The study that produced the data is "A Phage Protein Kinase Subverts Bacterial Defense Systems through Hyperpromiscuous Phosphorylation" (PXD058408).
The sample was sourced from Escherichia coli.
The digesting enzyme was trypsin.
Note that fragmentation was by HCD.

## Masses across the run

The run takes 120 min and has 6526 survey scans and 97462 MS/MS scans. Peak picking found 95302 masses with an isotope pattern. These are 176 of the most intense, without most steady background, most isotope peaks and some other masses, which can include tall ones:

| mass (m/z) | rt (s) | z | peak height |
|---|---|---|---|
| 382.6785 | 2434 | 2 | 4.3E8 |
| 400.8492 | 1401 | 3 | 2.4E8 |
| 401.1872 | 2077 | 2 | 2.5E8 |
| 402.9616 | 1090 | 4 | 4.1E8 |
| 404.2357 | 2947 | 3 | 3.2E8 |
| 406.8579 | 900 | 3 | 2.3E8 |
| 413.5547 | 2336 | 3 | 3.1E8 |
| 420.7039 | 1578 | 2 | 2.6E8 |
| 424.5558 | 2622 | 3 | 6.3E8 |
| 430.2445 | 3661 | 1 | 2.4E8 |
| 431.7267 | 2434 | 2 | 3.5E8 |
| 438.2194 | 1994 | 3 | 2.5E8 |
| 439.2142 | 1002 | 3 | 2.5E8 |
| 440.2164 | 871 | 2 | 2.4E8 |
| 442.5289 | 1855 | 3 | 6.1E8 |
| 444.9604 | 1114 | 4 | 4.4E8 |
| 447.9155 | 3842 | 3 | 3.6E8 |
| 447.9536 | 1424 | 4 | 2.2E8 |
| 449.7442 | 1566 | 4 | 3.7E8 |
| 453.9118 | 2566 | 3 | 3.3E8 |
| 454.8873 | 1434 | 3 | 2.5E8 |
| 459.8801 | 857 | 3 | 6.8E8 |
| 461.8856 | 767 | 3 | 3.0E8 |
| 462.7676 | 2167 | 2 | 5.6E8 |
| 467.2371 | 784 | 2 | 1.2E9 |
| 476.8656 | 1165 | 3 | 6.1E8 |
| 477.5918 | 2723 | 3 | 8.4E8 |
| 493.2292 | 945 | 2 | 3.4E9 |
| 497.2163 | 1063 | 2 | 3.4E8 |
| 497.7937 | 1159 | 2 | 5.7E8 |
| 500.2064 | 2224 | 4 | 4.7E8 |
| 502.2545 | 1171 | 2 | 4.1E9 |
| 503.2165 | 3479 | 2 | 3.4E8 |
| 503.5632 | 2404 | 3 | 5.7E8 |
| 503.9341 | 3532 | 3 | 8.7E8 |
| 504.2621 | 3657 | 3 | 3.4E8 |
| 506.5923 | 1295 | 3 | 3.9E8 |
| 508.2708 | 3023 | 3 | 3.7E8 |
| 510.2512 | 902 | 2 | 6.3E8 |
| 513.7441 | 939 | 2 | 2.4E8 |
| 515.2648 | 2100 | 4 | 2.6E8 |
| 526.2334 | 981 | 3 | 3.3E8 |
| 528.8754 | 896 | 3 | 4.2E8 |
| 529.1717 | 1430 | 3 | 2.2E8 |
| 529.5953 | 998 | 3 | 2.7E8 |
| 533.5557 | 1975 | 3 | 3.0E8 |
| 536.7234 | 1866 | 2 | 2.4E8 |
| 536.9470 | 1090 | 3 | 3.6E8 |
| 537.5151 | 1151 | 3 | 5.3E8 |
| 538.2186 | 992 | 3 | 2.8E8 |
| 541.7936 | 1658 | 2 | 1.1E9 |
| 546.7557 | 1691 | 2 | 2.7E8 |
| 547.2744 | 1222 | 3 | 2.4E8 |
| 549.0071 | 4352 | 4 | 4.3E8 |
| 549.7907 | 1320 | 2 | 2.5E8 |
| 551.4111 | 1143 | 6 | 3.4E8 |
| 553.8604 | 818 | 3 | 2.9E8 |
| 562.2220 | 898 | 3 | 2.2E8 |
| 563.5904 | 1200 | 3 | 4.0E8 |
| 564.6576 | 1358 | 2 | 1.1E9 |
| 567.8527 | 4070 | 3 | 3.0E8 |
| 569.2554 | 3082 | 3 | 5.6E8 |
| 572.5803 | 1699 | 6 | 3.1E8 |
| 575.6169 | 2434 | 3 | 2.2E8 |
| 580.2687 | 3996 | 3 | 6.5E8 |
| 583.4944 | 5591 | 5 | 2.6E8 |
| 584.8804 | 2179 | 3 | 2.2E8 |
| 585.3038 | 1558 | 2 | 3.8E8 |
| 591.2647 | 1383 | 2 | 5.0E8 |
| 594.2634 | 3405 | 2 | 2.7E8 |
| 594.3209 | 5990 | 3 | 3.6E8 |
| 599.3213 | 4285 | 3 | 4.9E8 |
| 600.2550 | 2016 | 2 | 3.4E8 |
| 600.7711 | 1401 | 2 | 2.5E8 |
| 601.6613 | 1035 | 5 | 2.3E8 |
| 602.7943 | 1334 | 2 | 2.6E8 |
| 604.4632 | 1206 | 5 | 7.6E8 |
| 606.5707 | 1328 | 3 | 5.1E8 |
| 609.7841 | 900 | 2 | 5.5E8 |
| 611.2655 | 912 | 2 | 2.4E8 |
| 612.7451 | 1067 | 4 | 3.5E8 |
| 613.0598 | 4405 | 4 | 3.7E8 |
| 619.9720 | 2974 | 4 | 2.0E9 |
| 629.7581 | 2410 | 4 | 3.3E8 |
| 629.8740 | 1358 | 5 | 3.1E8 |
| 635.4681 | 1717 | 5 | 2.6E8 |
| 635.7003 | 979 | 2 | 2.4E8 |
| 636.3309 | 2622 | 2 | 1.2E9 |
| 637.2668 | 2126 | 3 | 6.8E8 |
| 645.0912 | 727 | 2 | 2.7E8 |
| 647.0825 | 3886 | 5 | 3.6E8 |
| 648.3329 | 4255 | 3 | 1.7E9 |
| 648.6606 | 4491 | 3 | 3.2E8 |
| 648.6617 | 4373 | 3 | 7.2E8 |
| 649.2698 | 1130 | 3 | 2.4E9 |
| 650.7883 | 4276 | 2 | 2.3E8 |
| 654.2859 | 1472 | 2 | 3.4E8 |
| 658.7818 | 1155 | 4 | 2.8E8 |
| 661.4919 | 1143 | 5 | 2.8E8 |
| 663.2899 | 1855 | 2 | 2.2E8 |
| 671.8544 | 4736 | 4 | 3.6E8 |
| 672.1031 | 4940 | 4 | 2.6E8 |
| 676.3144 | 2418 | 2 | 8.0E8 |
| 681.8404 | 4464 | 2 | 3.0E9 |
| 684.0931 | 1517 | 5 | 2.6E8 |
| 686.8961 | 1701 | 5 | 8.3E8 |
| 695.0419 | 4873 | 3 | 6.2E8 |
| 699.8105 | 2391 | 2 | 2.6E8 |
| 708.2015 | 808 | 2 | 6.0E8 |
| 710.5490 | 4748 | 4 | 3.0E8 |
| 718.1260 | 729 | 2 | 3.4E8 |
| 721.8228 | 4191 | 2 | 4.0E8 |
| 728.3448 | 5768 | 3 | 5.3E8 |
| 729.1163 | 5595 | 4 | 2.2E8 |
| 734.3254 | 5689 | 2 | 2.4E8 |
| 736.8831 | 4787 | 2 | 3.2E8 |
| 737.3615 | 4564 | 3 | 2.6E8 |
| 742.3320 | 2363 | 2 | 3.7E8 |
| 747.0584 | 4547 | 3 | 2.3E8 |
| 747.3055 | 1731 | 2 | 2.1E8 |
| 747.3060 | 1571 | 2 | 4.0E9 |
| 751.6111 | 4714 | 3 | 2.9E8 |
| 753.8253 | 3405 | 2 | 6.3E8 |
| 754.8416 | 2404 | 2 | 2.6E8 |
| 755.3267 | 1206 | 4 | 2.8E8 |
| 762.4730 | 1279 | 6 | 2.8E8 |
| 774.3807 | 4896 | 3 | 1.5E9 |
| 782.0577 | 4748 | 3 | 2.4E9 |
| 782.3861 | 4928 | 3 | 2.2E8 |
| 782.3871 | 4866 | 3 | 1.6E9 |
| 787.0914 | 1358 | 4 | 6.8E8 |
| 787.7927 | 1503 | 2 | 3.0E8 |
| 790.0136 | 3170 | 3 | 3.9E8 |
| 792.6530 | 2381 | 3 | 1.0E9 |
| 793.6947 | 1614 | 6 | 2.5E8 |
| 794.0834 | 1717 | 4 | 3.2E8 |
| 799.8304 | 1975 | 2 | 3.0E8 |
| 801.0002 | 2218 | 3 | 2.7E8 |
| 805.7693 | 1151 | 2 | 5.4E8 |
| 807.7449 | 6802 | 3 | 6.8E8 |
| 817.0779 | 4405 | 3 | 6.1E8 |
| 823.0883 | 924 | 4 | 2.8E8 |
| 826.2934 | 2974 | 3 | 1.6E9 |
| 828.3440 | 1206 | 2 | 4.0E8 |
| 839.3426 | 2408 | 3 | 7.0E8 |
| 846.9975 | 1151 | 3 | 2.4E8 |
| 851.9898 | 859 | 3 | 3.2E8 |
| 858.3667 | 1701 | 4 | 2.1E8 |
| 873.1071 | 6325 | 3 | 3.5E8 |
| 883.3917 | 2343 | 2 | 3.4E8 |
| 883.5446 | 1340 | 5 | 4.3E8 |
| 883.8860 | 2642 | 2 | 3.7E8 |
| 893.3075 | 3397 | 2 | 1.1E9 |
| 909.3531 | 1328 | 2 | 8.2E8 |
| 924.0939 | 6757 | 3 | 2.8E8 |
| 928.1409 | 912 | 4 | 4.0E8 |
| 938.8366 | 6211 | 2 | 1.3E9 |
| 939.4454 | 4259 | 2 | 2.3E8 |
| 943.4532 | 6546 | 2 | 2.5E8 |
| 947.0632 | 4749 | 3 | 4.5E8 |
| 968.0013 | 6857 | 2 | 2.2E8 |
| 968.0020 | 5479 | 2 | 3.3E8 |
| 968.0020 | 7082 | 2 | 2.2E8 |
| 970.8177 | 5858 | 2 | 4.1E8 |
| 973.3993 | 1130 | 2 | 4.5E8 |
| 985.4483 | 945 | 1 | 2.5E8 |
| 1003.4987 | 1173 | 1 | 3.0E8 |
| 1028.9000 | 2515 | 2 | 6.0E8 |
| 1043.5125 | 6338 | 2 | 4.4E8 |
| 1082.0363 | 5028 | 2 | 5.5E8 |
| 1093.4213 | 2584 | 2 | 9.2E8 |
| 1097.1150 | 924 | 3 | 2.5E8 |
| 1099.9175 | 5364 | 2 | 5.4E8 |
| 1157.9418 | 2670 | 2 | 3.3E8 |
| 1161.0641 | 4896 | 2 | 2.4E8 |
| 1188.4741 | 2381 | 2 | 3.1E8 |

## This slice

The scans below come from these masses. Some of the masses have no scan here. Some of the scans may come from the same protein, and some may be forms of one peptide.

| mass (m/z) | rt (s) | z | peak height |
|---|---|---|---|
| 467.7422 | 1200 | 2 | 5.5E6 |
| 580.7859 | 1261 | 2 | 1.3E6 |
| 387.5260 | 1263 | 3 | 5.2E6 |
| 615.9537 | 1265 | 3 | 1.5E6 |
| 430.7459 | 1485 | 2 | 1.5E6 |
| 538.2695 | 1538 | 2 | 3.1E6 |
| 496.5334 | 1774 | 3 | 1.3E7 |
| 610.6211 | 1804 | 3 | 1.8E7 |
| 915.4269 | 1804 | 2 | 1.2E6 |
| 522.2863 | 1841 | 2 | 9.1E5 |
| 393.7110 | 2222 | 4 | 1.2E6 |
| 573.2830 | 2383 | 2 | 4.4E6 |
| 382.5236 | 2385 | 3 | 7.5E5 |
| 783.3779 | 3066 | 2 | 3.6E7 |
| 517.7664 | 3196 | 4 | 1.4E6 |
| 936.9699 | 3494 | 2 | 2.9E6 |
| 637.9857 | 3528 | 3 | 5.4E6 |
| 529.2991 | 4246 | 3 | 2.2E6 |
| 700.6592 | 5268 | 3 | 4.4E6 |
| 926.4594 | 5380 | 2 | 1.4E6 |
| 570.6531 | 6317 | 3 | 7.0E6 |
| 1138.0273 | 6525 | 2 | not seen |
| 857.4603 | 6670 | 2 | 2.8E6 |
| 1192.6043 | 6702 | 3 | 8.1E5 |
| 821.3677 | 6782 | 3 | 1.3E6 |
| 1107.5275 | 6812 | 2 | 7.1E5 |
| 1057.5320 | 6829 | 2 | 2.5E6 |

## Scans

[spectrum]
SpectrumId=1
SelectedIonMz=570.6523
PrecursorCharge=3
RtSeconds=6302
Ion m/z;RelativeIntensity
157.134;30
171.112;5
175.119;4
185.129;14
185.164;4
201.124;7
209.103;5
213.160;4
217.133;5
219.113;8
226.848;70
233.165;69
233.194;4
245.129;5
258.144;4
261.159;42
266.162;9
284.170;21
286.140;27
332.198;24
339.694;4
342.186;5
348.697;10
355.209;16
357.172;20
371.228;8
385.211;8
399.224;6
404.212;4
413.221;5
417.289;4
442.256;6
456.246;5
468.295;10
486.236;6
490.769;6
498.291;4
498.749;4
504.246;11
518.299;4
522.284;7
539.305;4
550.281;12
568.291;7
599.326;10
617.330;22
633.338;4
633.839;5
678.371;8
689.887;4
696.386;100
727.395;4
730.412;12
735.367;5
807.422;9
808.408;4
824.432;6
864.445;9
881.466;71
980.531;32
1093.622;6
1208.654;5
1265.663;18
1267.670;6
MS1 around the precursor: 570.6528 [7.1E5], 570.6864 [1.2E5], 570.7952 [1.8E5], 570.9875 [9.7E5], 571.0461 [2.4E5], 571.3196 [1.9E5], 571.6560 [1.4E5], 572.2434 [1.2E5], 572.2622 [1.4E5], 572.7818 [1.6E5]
Identified fragments:
157.134 → int AI-CO
171.112 → int IG
185.129 → int AI
185.164 → int IV-CO
209.103 → int AH
213.160 → int IV
219.113 → int FA
233.165 → a2+
245.129 → int ML
261.159 → b2+
266.162 → y2-H2O+
284.170 → y2+
286.140 → int IGD
332.198 → b3+
342.186 → int PML
348.697 → y6++
355.209 → y3+
385.211 → int GDIV
399.224 → int IGDI
404.212 → y7-NH3++
413.221 → int PMLA
468.295 → y4+
490.769 → y9++
550.281 → int PMLAH
599.326 → y5+
617.330 → b6+
633.338 → y12++
633.839 → y12++ isotope
689.887 → y13++
696.386 → y6+
730.412 → b7+
807.422 → y7-NH3+
824.432 → y7+
864.445 → y8-NH3+
881.466 → y8+
980.531 → y9+
1093.622 → y10+
1208.654 → y11+
1265.663 → y12+
Best match: IFAIGDIVGQPMLAHK - 99%

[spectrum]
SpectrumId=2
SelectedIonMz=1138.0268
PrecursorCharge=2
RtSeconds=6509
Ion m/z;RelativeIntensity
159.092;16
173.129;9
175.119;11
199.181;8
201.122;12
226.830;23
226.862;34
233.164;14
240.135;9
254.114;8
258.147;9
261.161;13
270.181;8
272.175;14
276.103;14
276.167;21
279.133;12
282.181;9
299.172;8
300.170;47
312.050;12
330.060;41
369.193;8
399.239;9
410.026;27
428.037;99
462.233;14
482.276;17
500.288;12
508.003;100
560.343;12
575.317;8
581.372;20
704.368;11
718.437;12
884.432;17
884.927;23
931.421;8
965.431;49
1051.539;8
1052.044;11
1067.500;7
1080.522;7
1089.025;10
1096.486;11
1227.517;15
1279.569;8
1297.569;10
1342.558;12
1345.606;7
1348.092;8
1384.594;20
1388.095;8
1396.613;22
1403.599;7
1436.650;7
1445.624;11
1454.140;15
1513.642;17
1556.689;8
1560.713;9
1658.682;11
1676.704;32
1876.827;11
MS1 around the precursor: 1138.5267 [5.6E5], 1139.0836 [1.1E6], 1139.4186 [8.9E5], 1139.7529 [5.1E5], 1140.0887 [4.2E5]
Identified fragments:
159.092 → immonium W
258.147 → y2-H2O+
272.175 → a2+
300.170 → b2+
399.239 → b3+
462.233 → y3+
482.276 → b4-H2O+
500.288 → b4+
575.317 → y4+
704.368 → y5+
1067.500 → y8+
1279.569 → y10-H2O+
1297.569 → y10+
1384.594 → y11+
1513.642 → y12+
1658.682 → y13-H2O+
1676.704 → y13+
1876.827 → y15+
Best match: LWVTVYESDDEAYEIWEK - 99%

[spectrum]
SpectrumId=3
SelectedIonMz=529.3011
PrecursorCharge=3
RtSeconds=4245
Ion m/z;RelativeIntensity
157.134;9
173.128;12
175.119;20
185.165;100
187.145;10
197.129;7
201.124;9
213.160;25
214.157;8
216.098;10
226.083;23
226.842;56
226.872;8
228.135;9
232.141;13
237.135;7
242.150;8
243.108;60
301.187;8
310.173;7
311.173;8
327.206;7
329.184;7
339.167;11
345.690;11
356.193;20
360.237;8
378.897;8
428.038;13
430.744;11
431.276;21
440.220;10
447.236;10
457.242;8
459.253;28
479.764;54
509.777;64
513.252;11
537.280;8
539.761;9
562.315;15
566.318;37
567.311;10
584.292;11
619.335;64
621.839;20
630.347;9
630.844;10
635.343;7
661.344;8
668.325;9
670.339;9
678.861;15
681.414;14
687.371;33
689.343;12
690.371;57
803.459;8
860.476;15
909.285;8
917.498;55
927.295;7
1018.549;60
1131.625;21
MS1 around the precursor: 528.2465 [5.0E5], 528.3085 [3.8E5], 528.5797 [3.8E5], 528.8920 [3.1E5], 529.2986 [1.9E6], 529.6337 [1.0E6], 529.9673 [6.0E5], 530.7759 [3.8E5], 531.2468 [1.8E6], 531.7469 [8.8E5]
Identified fragments:
175.119 → y1+
185.165 → a2+
213.160 → b2+
214.157 → int QL-CO
216.098 → int TGG
228.135 → int IN
232.141 → y2+
242.150 → int QL
243.108 → int NQ
310.173 → y6++
327.206 → b3+
329.184 → int LTGG
345.690 → y7++
356.193 → int INQ
360.237 → y3+
430.744 → y9++
431.276 → y4+
457.242 → int NQLT
459.253 → y10++
509.777 → y11++
562.315 → y5+
566.318 → y12++
619.335 → y6+
621.839 → y13-NH3++
630.347 → y13++
630.844 → y13++ isotope
678.861 → y14-NH3++
687.371 → y14++
690.371 → y7+
803.459 → y8+
860.476 → y9+
917.498 → y10+
1018.549 → y11+
1131.625 → y12+
Best match: VINQLTGGLAGMAKGR - 99%

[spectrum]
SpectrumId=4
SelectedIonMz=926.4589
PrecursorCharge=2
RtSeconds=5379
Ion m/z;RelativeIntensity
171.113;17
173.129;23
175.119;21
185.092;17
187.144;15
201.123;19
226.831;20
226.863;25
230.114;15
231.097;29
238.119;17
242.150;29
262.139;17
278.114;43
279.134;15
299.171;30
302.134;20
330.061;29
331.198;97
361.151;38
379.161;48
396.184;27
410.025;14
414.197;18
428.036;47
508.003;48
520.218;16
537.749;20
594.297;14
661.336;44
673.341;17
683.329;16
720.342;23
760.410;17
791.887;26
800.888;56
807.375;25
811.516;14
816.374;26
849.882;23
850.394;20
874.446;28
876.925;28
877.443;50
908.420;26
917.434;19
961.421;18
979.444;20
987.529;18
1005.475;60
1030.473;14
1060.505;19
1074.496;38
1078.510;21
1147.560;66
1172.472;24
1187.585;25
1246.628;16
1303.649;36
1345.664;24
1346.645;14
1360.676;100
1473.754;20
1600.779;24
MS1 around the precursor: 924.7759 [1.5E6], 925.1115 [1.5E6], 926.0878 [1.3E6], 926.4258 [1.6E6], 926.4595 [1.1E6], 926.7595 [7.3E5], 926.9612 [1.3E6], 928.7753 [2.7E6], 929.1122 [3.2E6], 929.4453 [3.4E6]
Identified fragments:
278.114 → b2+
331.198 → y3+
361.151 → b3-H2O+
379.161 → b3+
661.336 → y6+
874.446 → y8+
987.529 → y9+
1074.496 → b10-H2O+
1147.560 → y10+
1246.628 → y11+
1303.649 → y12+
1360.676 → y13+
1473.754 → y14+
Best match: YNTLGGVC(cam)LNVGC(cam)IPSK - 99%

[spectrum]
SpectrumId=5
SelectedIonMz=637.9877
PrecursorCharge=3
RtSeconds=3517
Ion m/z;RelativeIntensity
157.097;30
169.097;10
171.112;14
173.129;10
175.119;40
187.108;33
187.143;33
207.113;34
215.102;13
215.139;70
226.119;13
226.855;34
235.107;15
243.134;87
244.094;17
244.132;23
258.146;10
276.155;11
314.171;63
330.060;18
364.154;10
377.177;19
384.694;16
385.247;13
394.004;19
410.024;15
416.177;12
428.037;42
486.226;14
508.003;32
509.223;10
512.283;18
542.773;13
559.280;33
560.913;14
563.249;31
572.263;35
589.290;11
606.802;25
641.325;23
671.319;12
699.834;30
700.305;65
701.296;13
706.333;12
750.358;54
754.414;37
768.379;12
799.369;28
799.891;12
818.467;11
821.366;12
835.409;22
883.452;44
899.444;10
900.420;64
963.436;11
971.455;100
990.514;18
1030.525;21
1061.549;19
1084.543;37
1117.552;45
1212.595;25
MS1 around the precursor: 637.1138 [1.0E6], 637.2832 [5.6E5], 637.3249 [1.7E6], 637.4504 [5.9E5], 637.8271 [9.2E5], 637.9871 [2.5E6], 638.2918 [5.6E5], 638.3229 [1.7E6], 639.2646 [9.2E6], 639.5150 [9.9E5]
Identified fragments:
171.112 → int AV
175.119 → y1+
215.139 → a2+
243.134 → b2+
244.094 → int GEG
258.146 → int VTG
314.171 → b3+
377.177 → y3+
385.247 → int IATV
486.226 → y9++
542.773 → y10++
606.802 → y12++
671.319 → y13++
699.834 → y14++
700.305 → y6+
750.358 → y15++
768.379 → b16++
799.369 → y7+
799.891 → y16++
835.409 → y17++
900.420 → y8+
971.455 → y9+
1084.543 → y10+
1212.595 → y12+
Best match: IEAVTGEGAIATVHADSDR - 99%
Probable co-eluting peptide: GVSFEIEHVEK, charge 2, m/z 637.32; its peaks: b2+ 157.097, y2+ 276.155, y4+ 512.283, y5+ 641.325, y6+ 754.414, y7+ 883.452, y8+ 1030.525, y9+ 1117.552

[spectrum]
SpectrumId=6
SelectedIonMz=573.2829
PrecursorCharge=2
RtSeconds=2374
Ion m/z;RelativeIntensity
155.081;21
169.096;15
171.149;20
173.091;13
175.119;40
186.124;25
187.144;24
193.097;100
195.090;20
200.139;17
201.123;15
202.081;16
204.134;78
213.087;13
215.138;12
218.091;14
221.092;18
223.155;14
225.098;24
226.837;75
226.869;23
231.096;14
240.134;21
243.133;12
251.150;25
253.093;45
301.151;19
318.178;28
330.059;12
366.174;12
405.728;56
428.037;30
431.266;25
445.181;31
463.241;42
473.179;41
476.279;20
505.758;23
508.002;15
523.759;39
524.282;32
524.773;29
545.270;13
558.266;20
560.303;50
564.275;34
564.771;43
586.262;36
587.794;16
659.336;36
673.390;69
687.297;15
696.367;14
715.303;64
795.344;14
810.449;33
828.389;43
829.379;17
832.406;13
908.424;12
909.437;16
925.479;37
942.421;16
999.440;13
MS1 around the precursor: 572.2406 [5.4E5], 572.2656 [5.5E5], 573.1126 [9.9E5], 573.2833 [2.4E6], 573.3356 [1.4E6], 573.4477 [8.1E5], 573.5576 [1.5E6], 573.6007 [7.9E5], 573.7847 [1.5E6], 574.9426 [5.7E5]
Identified fragments:
186.124 → y2-H2O+
193.097 → a2+
204.134 → y2+
215.138 → int LE-CO
221.092 → b2+
223.155 → int HL-CO
225.098 → int DH-CO
243.133 → int LE
251.150 → int HL
253.093 → int DH
301.151 → y3-NH3+
318.178 → y3+
405.728 → y7++
431.266 → y4+
445.181 → a4+
463.241 → y8++
473.179 → b4+
558.266 → a5+
560.303 → y5+
564.275 → precursor-H2O++
564.771 → precursor-NH3++
586.262 → b5+
673.390 → y6+
715.303 → b6+
810.449 → y7+
828.389 → b7+
925.479 → y8+
942.421 → b8+
Best match: GYDHLELNGK - 99%

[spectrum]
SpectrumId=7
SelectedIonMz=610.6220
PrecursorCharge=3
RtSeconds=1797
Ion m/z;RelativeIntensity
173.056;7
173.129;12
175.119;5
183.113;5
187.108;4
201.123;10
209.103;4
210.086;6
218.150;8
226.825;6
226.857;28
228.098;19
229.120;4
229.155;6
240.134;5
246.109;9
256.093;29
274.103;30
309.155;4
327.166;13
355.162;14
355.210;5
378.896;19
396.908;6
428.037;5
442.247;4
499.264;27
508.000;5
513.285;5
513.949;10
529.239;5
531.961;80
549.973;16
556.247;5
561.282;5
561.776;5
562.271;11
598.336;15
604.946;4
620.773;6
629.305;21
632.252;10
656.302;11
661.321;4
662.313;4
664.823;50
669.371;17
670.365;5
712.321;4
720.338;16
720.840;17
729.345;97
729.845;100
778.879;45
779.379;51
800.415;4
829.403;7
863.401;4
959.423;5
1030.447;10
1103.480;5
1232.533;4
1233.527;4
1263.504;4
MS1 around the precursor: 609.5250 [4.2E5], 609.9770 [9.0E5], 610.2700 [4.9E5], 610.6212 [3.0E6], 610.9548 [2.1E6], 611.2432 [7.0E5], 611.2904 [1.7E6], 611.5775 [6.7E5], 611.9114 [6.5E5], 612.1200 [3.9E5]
Identified fragments:
173.056 → b2+
201.123 → y2-NH3+
209.103 → int HA
218.150 → y2+
229.120 → int VE
246.109 → a3+
256.093 → b3-H2O+
274.103 → b3+
355.162 → b4-H2O+
355.210 → y3+
442.247 → y4+
499.264 → y5+
598.336 → y6+
604.946 → precursor-NH3+++
629.305 → y12++
664.823 → y13++
669.371 → y7+
720.338 → y14-H2O++
720.840 → y14-NH3++
729.345 → y14++
729.845 → y14++ isotope
778.879 → y15++
779.379 → y15++ isotope
800.415 → y8+
829.403 → y16++
1030.447 → b10+
1232.533 → b12+
1233.527 → b12+ isotope
Best match: DGTVEAGRDEMAVGSHAK - 99%

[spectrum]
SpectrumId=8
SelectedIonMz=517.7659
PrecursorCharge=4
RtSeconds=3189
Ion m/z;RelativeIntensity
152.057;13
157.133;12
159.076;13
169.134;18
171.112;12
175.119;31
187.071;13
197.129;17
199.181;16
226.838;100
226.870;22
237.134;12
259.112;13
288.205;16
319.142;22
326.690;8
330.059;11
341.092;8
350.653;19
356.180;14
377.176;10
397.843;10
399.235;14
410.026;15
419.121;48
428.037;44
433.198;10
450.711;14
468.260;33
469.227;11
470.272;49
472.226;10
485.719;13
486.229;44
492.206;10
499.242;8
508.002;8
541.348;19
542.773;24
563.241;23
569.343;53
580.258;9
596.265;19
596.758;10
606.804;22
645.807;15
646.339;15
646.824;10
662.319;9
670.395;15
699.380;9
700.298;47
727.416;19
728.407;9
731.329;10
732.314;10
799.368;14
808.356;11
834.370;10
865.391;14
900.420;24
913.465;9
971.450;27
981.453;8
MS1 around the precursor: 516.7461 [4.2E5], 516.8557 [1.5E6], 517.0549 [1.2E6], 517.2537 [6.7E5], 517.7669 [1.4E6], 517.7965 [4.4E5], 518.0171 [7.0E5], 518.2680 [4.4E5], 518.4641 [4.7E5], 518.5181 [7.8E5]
Against scan 5, this peptide measures about 156.09 Da heavier. The peaks in common include that scan's y3+, y6+, y7+, y8+, y9+, y9++, y10++ and y12++. Moved by the same mass: scan 5's b2+ to 399.235 (b3+ here), b3+ to 470.272 (b4+ here).
Identified fragments:
159.076 → int TG
171.112 → int AV
175.119 → y1+
187.071 → int GE
237.134 → int VH
326.690 → b6-H2O++
350.653 → y6++
377.176 → y3+
399.235 → b3+
450.711 → y8++
470.272 → b4+
486.229 → y9++
492.206 → y4+
541.348 → a5+
542.773 → y10++
563.241 → y5+
569.343 → b5+
606.804 → y12++
662.319 → y13-H2O++
670.395 → b6+
700.298 → y6+
727.416 → b7+
799.368 → y7+
900.420 → y8+
913.465 → b9+
971.450 → y9+
Best match: RIEAVTGEGAIATVHADSDR - 99%

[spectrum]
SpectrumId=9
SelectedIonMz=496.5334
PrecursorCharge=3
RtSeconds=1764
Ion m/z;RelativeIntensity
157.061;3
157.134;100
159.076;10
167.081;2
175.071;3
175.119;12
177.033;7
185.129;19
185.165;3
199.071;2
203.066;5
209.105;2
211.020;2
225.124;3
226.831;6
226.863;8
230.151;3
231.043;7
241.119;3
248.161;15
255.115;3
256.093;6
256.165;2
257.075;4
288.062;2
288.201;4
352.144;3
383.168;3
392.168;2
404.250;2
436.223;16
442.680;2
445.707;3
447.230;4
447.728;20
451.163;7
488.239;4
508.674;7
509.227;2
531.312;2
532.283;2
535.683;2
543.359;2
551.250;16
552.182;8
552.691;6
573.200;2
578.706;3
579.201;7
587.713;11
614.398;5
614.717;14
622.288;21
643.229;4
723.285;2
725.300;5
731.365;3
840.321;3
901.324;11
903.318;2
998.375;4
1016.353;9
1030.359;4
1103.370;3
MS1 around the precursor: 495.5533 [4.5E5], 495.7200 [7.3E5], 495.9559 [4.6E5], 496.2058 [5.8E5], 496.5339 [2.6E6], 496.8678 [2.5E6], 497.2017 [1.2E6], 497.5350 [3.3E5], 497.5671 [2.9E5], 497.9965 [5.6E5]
Identified fragments:
157.134 → a2+
159.076 → int AS
175.071 → int SD-CO
185.129 → b2+
203.066 → int SD
230.151 → y2-H2O+
248.161 → y2+
256.165 → b3+
436.223 → y4+
551.250 → y5+
573.200 → y8++
622.288 → y6+
643.229 → y10-H2O++
1030.359 → y7+
Best match: AIASDC(gsh)ADGMTK - 80%

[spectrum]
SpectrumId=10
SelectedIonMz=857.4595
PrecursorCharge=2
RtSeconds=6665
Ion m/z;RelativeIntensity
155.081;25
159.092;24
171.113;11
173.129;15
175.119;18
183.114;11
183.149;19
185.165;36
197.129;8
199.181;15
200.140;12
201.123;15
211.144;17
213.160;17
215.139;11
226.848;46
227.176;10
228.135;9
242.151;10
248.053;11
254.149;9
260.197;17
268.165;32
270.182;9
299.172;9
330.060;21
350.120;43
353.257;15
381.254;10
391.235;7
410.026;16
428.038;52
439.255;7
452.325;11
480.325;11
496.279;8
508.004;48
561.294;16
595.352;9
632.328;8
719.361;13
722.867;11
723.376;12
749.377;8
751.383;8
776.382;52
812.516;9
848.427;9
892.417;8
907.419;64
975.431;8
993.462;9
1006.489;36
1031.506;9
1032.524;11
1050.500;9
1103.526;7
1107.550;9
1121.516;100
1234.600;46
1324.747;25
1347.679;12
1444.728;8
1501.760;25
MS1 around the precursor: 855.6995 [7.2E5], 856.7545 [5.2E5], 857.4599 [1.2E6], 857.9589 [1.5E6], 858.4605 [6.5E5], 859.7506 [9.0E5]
Identified fragments:
155.081 → int GP
183.149 → int PL-CO
185.165 → a2+
199.181 → int LI-CO
211.144 → int PL
213.160 → b2+
227.176 → int LI
254.149 → int VGP
260.197 → y2+
268.165 → int GPL
270.182 → b3+
439.255 → int PLID
452.325 → a5+
480.325 → b5+
561.294 → y5+
632.328 → y6+
719.361 → y7+
722.867 → y14++
751.383 → y15++
776.382 → y8+
907.419 → y9+
1006.489 → y10+
1121.516 → y11+
1234.600 → y12+
1347.679 → y13+
1444.728 → y14+
1501.760 → y15+
Best match: LVGPLIDVMGSAGEDLK - 99%

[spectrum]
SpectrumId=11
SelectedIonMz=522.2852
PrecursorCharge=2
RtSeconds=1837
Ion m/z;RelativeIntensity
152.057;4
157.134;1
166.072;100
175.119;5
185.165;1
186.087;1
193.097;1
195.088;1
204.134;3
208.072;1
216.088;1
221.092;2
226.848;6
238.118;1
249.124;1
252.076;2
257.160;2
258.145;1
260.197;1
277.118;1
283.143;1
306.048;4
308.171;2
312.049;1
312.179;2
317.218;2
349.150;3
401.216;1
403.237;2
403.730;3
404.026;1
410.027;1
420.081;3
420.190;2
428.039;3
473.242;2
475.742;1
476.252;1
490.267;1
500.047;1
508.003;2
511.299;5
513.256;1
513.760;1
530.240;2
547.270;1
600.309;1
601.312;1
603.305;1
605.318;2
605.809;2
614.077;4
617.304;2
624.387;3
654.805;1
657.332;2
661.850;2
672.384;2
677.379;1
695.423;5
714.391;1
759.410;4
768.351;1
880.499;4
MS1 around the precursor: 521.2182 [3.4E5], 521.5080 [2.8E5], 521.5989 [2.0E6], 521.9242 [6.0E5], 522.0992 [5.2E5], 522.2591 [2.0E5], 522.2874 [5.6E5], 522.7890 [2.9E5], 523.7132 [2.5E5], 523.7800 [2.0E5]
Identified fragments:
193.097 → a2+
204.134 → y2+
221.092 → b2+
317.218 → y3+
349.150 → b3+
403.730 → y8-NH3++
420.190 → b4+
511.299 → y5+
624.387 → y6+
695.423 → y7+
880.499 → y9+
Best match: YGQAIGHIGK - 90%

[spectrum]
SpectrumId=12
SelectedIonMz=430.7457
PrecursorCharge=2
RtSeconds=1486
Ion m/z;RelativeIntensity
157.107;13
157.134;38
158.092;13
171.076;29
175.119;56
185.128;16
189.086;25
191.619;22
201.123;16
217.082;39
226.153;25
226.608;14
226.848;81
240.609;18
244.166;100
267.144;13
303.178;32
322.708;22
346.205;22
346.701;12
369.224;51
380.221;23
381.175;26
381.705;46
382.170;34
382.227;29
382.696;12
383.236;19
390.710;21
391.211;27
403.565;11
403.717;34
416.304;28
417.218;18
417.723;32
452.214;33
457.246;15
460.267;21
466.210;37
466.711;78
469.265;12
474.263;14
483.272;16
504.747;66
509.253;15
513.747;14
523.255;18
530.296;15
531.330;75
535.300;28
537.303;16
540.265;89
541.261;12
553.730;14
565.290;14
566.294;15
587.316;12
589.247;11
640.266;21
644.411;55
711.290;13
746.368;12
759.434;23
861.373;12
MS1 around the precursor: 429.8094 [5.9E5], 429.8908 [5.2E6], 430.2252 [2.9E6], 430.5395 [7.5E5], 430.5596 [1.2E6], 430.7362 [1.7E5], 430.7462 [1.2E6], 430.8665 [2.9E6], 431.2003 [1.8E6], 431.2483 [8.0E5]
Identified fragments:
157.107 → y1-H2O+
158.092 → y1-NH3+
175.119 → y1+
189.086 → a2+
217.082 → b2+
322.708 → y5++
380.221 → y6++
416.304 → y3+
531.330 → y4+
644.411 → y5+
759.434 → y6+
Best match: TDIDKIR - 99%

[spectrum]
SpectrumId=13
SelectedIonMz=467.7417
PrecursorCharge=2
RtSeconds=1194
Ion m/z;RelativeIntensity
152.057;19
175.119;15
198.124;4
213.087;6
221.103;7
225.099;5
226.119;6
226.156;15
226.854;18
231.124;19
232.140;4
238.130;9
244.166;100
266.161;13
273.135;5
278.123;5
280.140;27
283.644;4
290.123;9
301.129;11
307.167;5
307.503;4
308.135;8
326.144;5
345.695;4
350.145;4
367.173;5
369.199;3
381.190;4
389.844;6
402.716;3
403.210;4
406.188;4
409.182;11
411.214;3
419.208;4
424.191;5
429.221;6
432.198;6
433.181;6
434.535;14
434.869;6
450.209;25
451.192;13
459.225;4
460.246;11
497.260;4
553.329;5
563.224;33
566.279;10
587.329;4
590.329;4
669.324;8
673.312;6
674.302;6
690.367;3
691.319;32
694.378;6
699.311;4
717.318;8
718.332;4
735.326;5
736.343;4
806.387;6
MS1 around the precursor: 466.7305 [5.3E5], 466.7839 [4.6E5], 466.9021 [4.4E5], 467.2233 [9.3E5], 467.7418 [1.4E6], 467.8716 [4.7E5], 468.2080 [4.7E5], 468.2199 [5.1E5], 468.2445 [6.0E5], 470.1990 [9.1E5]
Identified fragments:
226.156 → y2-H2O+
244.166 → y2+
266.161 → b2+
280.140 → b4-NH3++
411.214 → b3-H2O+
429.221 → b3+
459.225 → precursor-NH3++
563.224 → int HYFD
669.324 → y5+
673.312 → b5-H2O+
691.319 → b5+
806.387 → y6+
Best match: KHYFDPK - 98%

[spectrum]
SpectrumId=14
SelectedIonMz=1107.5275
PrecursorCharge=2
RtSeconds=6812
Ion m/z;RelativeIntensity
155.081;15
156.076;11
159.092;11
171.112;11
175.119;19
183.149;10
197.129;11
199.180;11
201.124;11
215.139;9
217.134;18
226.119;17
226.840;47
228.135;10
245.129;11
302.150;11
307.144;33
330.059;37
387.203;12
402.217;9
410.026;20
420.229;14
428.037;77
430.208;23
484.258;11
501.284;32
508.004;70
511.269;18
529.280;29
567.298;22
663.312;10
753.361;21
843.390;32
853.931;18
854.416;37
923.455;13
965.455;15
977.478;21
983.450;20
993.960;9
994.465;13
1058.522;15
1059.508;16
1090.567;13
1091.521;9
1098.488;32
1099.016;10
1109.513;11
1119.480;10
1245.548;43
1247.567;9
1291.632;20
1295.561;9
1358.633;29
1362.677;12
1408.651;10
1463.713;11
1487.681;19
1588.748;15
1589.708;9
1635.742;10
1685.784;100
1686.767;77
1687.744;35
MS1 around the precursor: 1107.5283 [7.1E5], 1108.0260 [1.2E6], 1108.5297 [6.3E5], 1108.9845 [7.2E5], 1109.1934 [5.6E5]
Identified fragments:
226.119 → int AGP
228.135 → b3+
302.150 → int GPF
307.144 → y2+
402.217 → y3-H2O+
420.229 → y3+
501.284 → a6+
511.269 → b6-H2O+
529.280 → b6+
567.298 → y4+
753.361 → y6+
843.390 → y14++
854.416 → y7+
965.455 → y16++
983.450 → y8+
993.960 → y17++
994.465 → y17++ isotope
1098.488 → y9+
1099.016 → precursor-NH3++
1245.548 → y10+
1358.633 → y11+
1487.681 → y12+
1588.748 → y13+
1685.784 → y14+
Best match: VGAGPFPTELFDETGEFLC(cam)K - 99%

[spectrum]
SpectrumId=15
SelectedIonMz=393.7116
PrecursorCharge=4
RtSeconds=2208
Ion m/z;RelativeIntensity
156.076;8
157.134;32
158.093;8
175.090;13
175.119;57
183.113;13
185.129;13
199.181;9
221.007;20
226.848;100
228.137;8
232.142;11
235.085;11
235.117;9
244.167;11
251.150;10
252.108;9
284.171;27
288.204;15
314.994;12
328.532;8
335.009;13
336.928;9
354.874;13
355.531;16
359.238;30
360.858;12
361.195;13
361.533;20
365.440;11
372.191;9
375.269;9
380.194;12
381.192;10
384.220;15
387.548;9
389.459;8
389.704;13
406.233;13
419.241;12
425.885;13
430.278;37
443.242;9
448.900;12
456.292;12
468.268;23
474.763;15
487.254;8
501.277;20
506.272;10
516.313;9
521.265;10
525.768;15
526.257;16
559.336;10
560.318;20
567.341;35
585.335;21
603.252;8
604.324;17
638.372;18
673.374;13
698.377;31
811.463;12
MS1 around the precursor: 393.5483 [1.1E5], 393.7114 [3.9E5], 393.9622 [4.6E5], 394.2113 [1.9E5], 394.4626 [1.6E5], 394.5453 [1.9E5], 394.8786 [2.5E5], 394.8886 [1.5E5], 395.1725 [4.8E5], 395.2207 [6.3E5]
Identified fragments:
158.093 → y1-NH3+
175.119 → y1+
228.137 → b2+
284.171 → y5++
288.204 → y2+
336.928 → y12++++
359.238 → y3+
365.440 → y13++++
381.192 → b7++
389.459 → precursor-NH3++++
406.233 → y7++
430.278 → y4+
448.900 → y12+++
474.763 → y8++
567.341 → y5+
604.324 → y11++
698.377 → y6+
811.463 → y7+
Best match: LNHSATHLMHAALR - 99%

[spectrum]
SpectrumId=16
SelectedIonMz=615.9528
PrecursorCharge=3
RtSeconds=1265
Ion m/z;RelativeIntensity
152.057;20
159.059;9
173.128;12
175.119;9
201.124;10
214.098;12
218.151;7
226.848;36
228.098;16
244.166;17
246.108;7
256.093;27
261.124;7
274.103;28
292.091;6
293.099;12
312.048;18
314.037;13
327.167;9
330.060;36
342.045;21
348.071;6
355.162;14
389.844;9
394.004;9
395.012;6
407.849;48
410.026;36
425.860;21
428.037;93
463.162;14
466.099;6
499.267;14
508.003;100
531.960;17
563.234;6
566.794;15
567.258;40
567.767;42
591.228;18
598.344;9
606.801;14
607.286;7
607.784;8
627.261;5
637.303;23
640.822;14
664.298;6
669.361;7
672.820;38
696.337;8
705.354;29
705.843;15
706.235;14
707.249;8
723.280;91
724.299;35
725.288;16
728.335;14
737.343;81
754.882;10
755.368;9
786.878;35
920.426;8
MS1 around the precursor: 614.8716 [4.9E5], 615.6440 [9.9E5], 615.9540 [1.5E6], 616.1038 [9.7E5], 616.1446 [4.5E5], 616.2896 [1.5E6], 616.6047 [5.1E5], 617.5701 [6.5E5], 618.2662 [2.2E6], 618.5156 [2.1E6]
Against scan 7, this peptide measures about 15.99 Da heavier. Shared peaks include scan 7's b3+, y2+ and y5+. Shifted by that mass, divided by the ion's charge: that scan's y12++ to 637.303, y13++ to 672.820, y14++ to 737.343, y15++ to 786.878.
Identified fragments:
201.124 → y2-NH3+
218.151 → y2+
246.108 → a3+
256.093 → b3-H2O+
274.103 → b3+
355.162 → b4-H2O+
499.267 → y5+
637.303 → y12++
640.822 → y13-CH4SO++
672.820 → y13++
728.335 → y14-H2O++
737.343 → y14++
754.882 → y15-CH4SO++
786.878 → y15++
Best match: DGTVEAGRDEM(ox)AVGSHAK - 90%

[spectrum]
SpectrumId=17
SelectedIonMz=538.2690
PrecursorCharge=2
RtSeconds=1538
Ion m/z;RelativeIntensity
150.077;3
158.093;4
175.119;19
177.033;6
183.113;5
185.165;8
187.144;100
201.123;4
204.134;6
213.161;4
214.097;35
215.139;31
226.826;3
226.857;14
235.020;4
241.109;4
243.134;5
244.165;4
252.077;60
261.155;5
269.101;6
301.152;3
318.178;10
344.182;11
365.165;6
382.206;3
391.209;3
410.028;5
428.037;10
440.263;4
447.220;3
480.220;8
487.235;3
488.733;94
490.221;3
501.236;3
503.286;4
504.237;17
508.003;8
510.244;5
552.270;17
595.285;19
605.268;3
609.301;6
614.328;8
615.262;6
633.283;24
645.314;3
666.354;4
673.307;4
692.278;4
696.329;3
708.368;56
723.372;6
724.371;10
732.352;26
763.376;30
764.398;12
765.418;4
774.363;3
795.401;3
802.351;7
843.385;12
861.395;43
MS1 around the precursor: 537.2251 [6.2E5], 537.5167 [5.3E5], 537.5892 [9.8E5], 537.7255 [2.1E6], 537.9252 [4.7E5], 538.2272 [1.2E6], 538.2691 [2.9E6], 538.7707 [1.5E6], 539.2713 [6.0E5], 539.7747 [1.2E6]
Identified fragments:
187.144 → a2+
204.134 → y2+
215.139 → b2+
301.152 → y3-NH3+
318.178 → y3+
344.182 → b3+
447.220 → y4+
504.237 → y5+
633.283 → y6+
732.352 → y7+
843.385 → y8-H2O+
861.395 → y8+
Best match: TLEVEGENGK - 99%

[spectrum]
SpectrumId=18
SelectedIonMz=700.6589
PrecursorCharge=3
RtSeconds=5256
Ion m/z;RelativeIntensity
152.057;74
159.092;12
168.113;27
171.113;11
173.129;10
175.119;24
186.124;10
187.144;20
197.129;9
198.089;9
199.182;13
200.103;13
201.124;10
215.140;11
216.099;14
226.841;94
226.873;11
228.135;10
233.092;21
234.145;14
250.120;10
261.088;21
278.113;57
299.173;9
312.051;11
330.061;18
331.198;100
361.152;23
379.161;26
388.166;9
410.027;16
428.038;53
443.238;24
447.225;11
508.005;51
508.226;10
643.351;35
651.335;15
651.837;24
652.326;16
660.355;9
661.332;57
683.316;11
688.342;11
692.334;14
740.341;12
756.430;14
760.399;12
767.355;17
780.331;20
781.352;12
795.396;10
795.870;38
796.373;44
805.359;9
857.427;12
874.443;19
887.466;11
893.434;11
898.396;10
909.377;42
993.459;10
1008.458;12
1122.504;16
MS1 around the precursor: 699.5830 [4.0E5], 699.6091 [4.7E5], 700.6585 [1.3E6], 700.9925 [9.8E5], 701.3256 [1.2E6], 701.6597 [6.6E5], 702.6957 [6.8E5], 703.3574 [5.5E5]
Identified fragments:
228.135 → int LGG
234.145 → y2+
250.120 → a2+
261.088 → b2-NH3+
278.113 → b2+
331.198 → y3+
361.152 → b3-H2O+
379.161 → b3+
661.332 → y6+
760.399 → y7+
874.443 → y8+
Best match: YNTLGGVC(gsh)LNVGC(cam)IPSK - 35%

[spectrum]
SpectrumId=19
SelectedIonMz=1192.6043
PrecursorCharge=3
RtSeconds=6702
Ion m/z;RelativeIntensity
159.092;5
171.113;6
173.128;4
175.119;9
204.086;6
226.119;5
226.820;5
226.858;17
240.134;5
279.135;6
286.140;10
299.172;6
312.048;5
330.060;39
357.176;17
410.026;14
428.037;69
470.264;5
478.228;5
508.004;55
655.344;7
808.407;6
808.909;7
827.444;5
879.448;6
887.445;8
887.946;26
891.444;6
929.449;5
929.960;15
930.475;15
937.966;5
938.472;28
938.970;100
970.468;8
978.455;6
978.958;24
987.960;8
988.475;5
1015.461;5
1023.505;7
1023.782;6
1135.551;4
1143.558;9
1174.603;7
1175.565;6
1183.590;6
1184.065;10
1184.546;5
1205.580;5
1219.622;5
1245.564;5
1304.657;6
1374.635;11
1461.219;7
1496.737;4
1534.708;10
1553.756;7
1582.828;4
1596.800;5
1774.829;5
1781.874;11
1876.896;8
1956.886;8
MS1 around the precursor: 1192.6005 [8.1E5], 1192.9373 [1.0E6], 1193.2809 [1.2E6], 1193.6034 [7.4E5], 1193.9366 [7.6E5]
Identified fragments:
171.113 → b2+
286.140 → b3+
357.176 → b4+
470.264 → b5+
655.344 → b7+
891.444 → y17++
1174.603 → y12+
1461.219 → y28++
1496.737 → y29++
1553.756 → y30++
1781.874 → y17+
Best match: AVDAINAGQEAVVVLDQTPFYAESGGQVGDKGELK - 60%

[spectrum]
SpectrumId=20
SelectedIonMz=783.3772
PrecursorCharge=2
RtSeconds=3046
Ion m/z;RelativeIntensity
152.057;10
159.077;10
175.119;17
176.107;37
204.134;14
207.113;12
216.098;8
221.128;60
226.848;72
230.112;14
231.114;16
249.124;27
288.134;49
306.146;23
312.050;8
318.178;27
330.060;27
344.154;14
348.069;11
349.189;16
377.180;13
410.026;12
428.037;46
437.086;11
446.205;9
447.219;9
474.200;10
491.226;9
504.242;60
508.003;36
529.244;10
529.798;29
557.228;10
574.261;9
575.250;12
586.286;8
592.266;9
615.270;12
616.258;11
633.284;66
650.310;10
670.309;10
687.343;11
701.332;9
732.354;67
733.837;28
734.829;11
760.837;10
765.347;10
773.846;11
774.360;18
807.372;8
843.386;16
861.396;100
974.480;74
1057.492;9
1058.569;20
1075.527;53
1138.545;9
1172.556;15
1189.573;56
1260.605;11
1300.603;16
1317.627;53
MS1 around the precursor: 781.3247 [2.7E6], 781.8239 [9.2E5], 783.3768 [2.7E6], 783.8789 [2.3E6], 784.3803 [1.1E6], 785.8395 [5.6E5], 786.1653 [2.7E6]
Relative to scan 17, this peptide measures about 490.22 Da heavier. Recurring here: scan 17's y2+, y3+, y4+, y5+, y6+, y7+ and y8+.
Identified fragments:
159.077 → int TG
204.134 → y2+
216.098 → int NT
221.128 → a2+
230.112 → int TGA
231.114 → b2-H2O+
249.124 → b2+
288.134 → b3-H2O+
306.146 → b3+
318.178 → y3+
344.154 → int TGAN
349.189 → a4+
377.180 → b4+
447.219 → y4+
474.200 → b5-NH3+
491.226 → b5+
504.242 → y5+
574.261 → b6-H2O+
575.250 → b6-NH3+
586.286 → y11-H2O++
615.270 → y6-H2O+
616.258 → y6-NH3+
633.284 → y6+
650.310 → y13-H2O++
687.343 → b7-H2O+
701.332 → y14-NH3++
732.354 → y7+
843.386 → y8-H2O+
861.396 → y8+
974.480 → y9+
1075.527 → y10+
1172.556 → y11-NH3+
1189.573 → y11+
1260.605 → y12+
1300.603 → y13-NH3+
1317.627 → y13+
Best match: FTGANTLEVEGENGK - 99%

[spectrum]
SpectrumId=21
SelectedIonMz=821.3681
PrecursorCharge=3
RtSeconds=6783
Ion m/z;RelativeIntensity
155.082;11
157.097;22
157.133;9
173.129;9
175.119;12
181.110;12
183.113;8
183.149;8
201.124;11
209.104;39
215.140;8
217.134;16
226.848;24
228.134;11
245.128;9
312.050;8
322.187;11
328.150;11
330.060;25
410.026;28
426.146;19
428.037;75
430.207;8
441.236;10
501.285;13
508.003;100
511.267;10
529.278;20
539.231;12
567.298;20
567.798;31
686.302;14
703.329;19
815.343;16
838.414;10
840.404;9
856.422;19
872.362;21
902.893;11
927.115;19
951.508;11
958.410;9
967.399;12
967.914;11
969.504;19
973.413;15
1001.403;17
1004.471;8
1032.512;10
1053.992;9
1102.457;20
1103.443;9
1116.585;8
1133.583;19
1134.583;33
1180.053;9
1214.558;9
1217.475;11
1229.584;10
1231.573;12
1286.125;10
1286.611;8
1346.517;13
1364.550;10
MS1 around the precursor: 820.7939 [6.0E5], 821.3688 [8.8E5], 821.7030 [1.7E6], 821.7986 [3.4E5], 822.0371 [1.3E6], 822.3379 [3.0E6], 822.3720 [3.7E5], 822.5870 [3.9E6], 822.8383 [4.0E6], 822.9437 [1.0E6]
Identified fragments:
157.097 → b2+
228.134 → b3+
328.150 → int PTE
441.236 → int PTEL
501.285 → a6+
511.267 → b6-H2O+
529.278 → b6+
703.329 → int PTELFD
815.343 → y4+
838.414 → b9-H2O+
856.422 → b9+
958.410 → y14-H2O++
967.399 → y14++
969.504 → b10+
1001.403 → y6+
1102.457 → y7+
1116.585 → b11+
1346.517 → y9+
Best match: VGAGPFPTELFDETGEFLC(gsh)K - 40%

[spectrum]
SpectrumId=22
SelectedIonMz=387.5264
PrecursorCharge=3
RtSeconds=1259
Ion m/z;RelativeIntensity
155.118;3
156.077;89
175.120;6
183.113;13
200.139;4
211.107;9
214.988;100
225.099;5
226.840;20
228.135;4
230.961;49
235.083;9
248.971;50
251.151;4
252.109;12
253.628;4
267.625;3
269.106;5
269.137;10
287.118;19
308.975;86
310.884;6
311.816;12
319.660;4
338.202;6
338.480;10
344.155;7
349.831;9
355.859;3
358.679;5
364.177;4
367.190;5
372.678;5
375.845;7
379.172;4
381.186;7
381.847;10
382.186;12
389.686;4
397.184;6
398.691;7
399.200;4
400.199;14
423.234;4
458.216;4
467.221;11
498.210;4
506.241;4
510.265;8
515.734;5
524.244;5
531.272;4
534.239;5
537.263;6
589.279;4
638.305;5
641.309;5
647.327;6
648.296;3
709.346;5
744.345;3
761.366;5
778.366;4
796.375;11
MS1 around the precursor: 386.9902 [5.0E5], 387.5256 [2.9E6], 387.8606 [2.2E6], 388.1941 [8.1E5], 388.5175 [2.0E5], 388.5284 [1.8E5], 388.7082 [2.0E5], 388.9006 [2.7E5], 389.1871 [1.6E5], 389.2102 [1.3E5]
Against scan 15, the neutral mass is about 411.26 Da lighter. The peaks in common include that scan's b2+ and b7++. Shifted by that mass, divided by the ion's charge: that scan's y5+ to 156.077 (y1+ here), y6+ to 287.118 (y2+ here), y7+ to 400.199 (y3+ here), y8++ to 269.137 (y4++ here), y11++ to 398.691 (y7++ here).
Identified fragments:
156.077 → y1+
200.139 → a2+
211.107 → b2-NH3+
228.135 → b2+
269.106 → y2-H2O+
269.137 → y4++
287.118 → y2+
311.816 → y8+++
319.660 → y5++
349.831 → y9+++
372.678 → b7-NH3++
381.186 → b7++
381.847 → precursor-NH3+++
389.686 → y7-H2O++
397.184 → int HSAT
398.691 → y7++
400.199 → y3+
423.234 → int ATHL
458.216 → y8-H2O++
467.221 → y8++
506.241 → b5-NH3+
515.734 → y9-NH3++
524.244 → y9++
537.263 → y4+
638.305 → y5+
709.346 → y6+
744.345 → b7-NH3+
761.366 → b7+
778.366 → y7-H2O+
796.375 → y7+
Best match: LNHSATHLMH - 99%

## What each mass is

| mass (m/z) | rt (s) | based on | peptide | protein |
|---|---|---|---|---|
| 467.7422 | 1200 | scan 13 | KHYFDPK | lpdA |
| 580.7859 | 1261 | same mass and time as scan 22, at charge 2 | LNHSATHLMH | alaS |
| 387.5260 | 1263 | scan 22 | LNHSATHLMH | alaS |
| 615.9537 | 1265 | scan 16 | DGTVEAGRDEM(ox)AVGSHAK | - |
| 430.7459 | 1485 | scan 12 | TDIDKIR | lpdA |
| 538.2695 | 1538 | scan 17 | TLEVEGENGK | lpdA |
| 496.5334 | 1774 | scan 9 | AIASDC(gsh)ADGMTK (uncertain) | lpdA, if the peptide is right |
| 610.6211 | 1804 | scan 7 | DGTVEAGRDEMAVGSHAK | - |
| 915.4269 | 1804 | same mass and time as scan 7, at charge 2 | DGTVEAGRDEMAVGSHAK | - |
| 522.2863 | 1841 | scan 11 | YGQAIGHIGK | alaS |
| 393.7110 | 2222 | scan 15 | LNHSATHLMHAALR | alaS |
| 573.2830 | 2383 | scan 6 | GYDHLELNGK | alaS |
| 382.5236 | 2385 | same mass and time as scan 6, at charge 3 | GYDHLELNGK | alaS |
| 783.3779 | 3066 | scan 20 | FTGANTLEVEGENGK | lpdA |
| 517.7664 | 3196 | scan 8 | RIEAVTGEGAIATVHADSDR | alaS |
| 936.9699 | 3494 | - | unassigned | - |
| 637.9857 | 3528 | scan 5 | IEAVTGEGAIATVHADSDR | alaS |
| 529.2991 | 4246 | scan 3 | VINQLTGGLAGMAKGR | lpdA |
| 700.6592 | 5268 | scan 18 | YNTLGGVC(gsh)LNVGC(cam)IPSK (only a guess) | lpdA, if the peptide is right |
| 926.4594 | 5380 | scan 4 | YNTLGGVC(cam)LNVGC(cam)IPSK | lpdA |
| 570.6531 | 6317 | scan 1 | IFAIGDIVGQPMLAHK | lpdA |
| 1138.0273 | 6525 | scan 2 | LWVTVYESDDEAYEIWEK | alaS |
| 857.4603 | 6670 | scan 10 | LVGPLIDVMGSAGEDLK | alaS |
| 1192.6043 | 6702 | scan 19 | AVDAINAGQEAVVVLDQTPFYAESGGQVGDKGELK (uncertain) | alaS, if the peptide is right |
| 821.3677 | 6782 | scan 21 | VGAGPFPTELFDETGEFLC(gsh)K (only a guess) | purA, if the peptide is right |
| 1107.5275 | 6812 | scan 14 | VGAGPFPTELFDETGEFLC(cam)K | purA |
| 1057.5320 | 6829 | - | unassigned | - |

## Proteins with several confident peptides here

- Scans 1, 3, 4, 12, 13, 17 and 20: 7 peptides of Dihydrolipoyl dehydrogenase (lpdA, P0A9P2). These scans cover residues 38-54, 81-87, 93-108, 119-133, 308-323 and 339-345 of its 474 residues. Scans 9 and 18 may belong here too.
- Scans 2, 5, 6, 8, 10, 11, 15 and 22: 8 peptides of Alanine--tRNA ligase (alaS, P00957). These scans cover residues 128-145, 334-350, 460-469, 527-536, 562-575 and 694-713 of its 876 residues. Scan 19 may belong here too.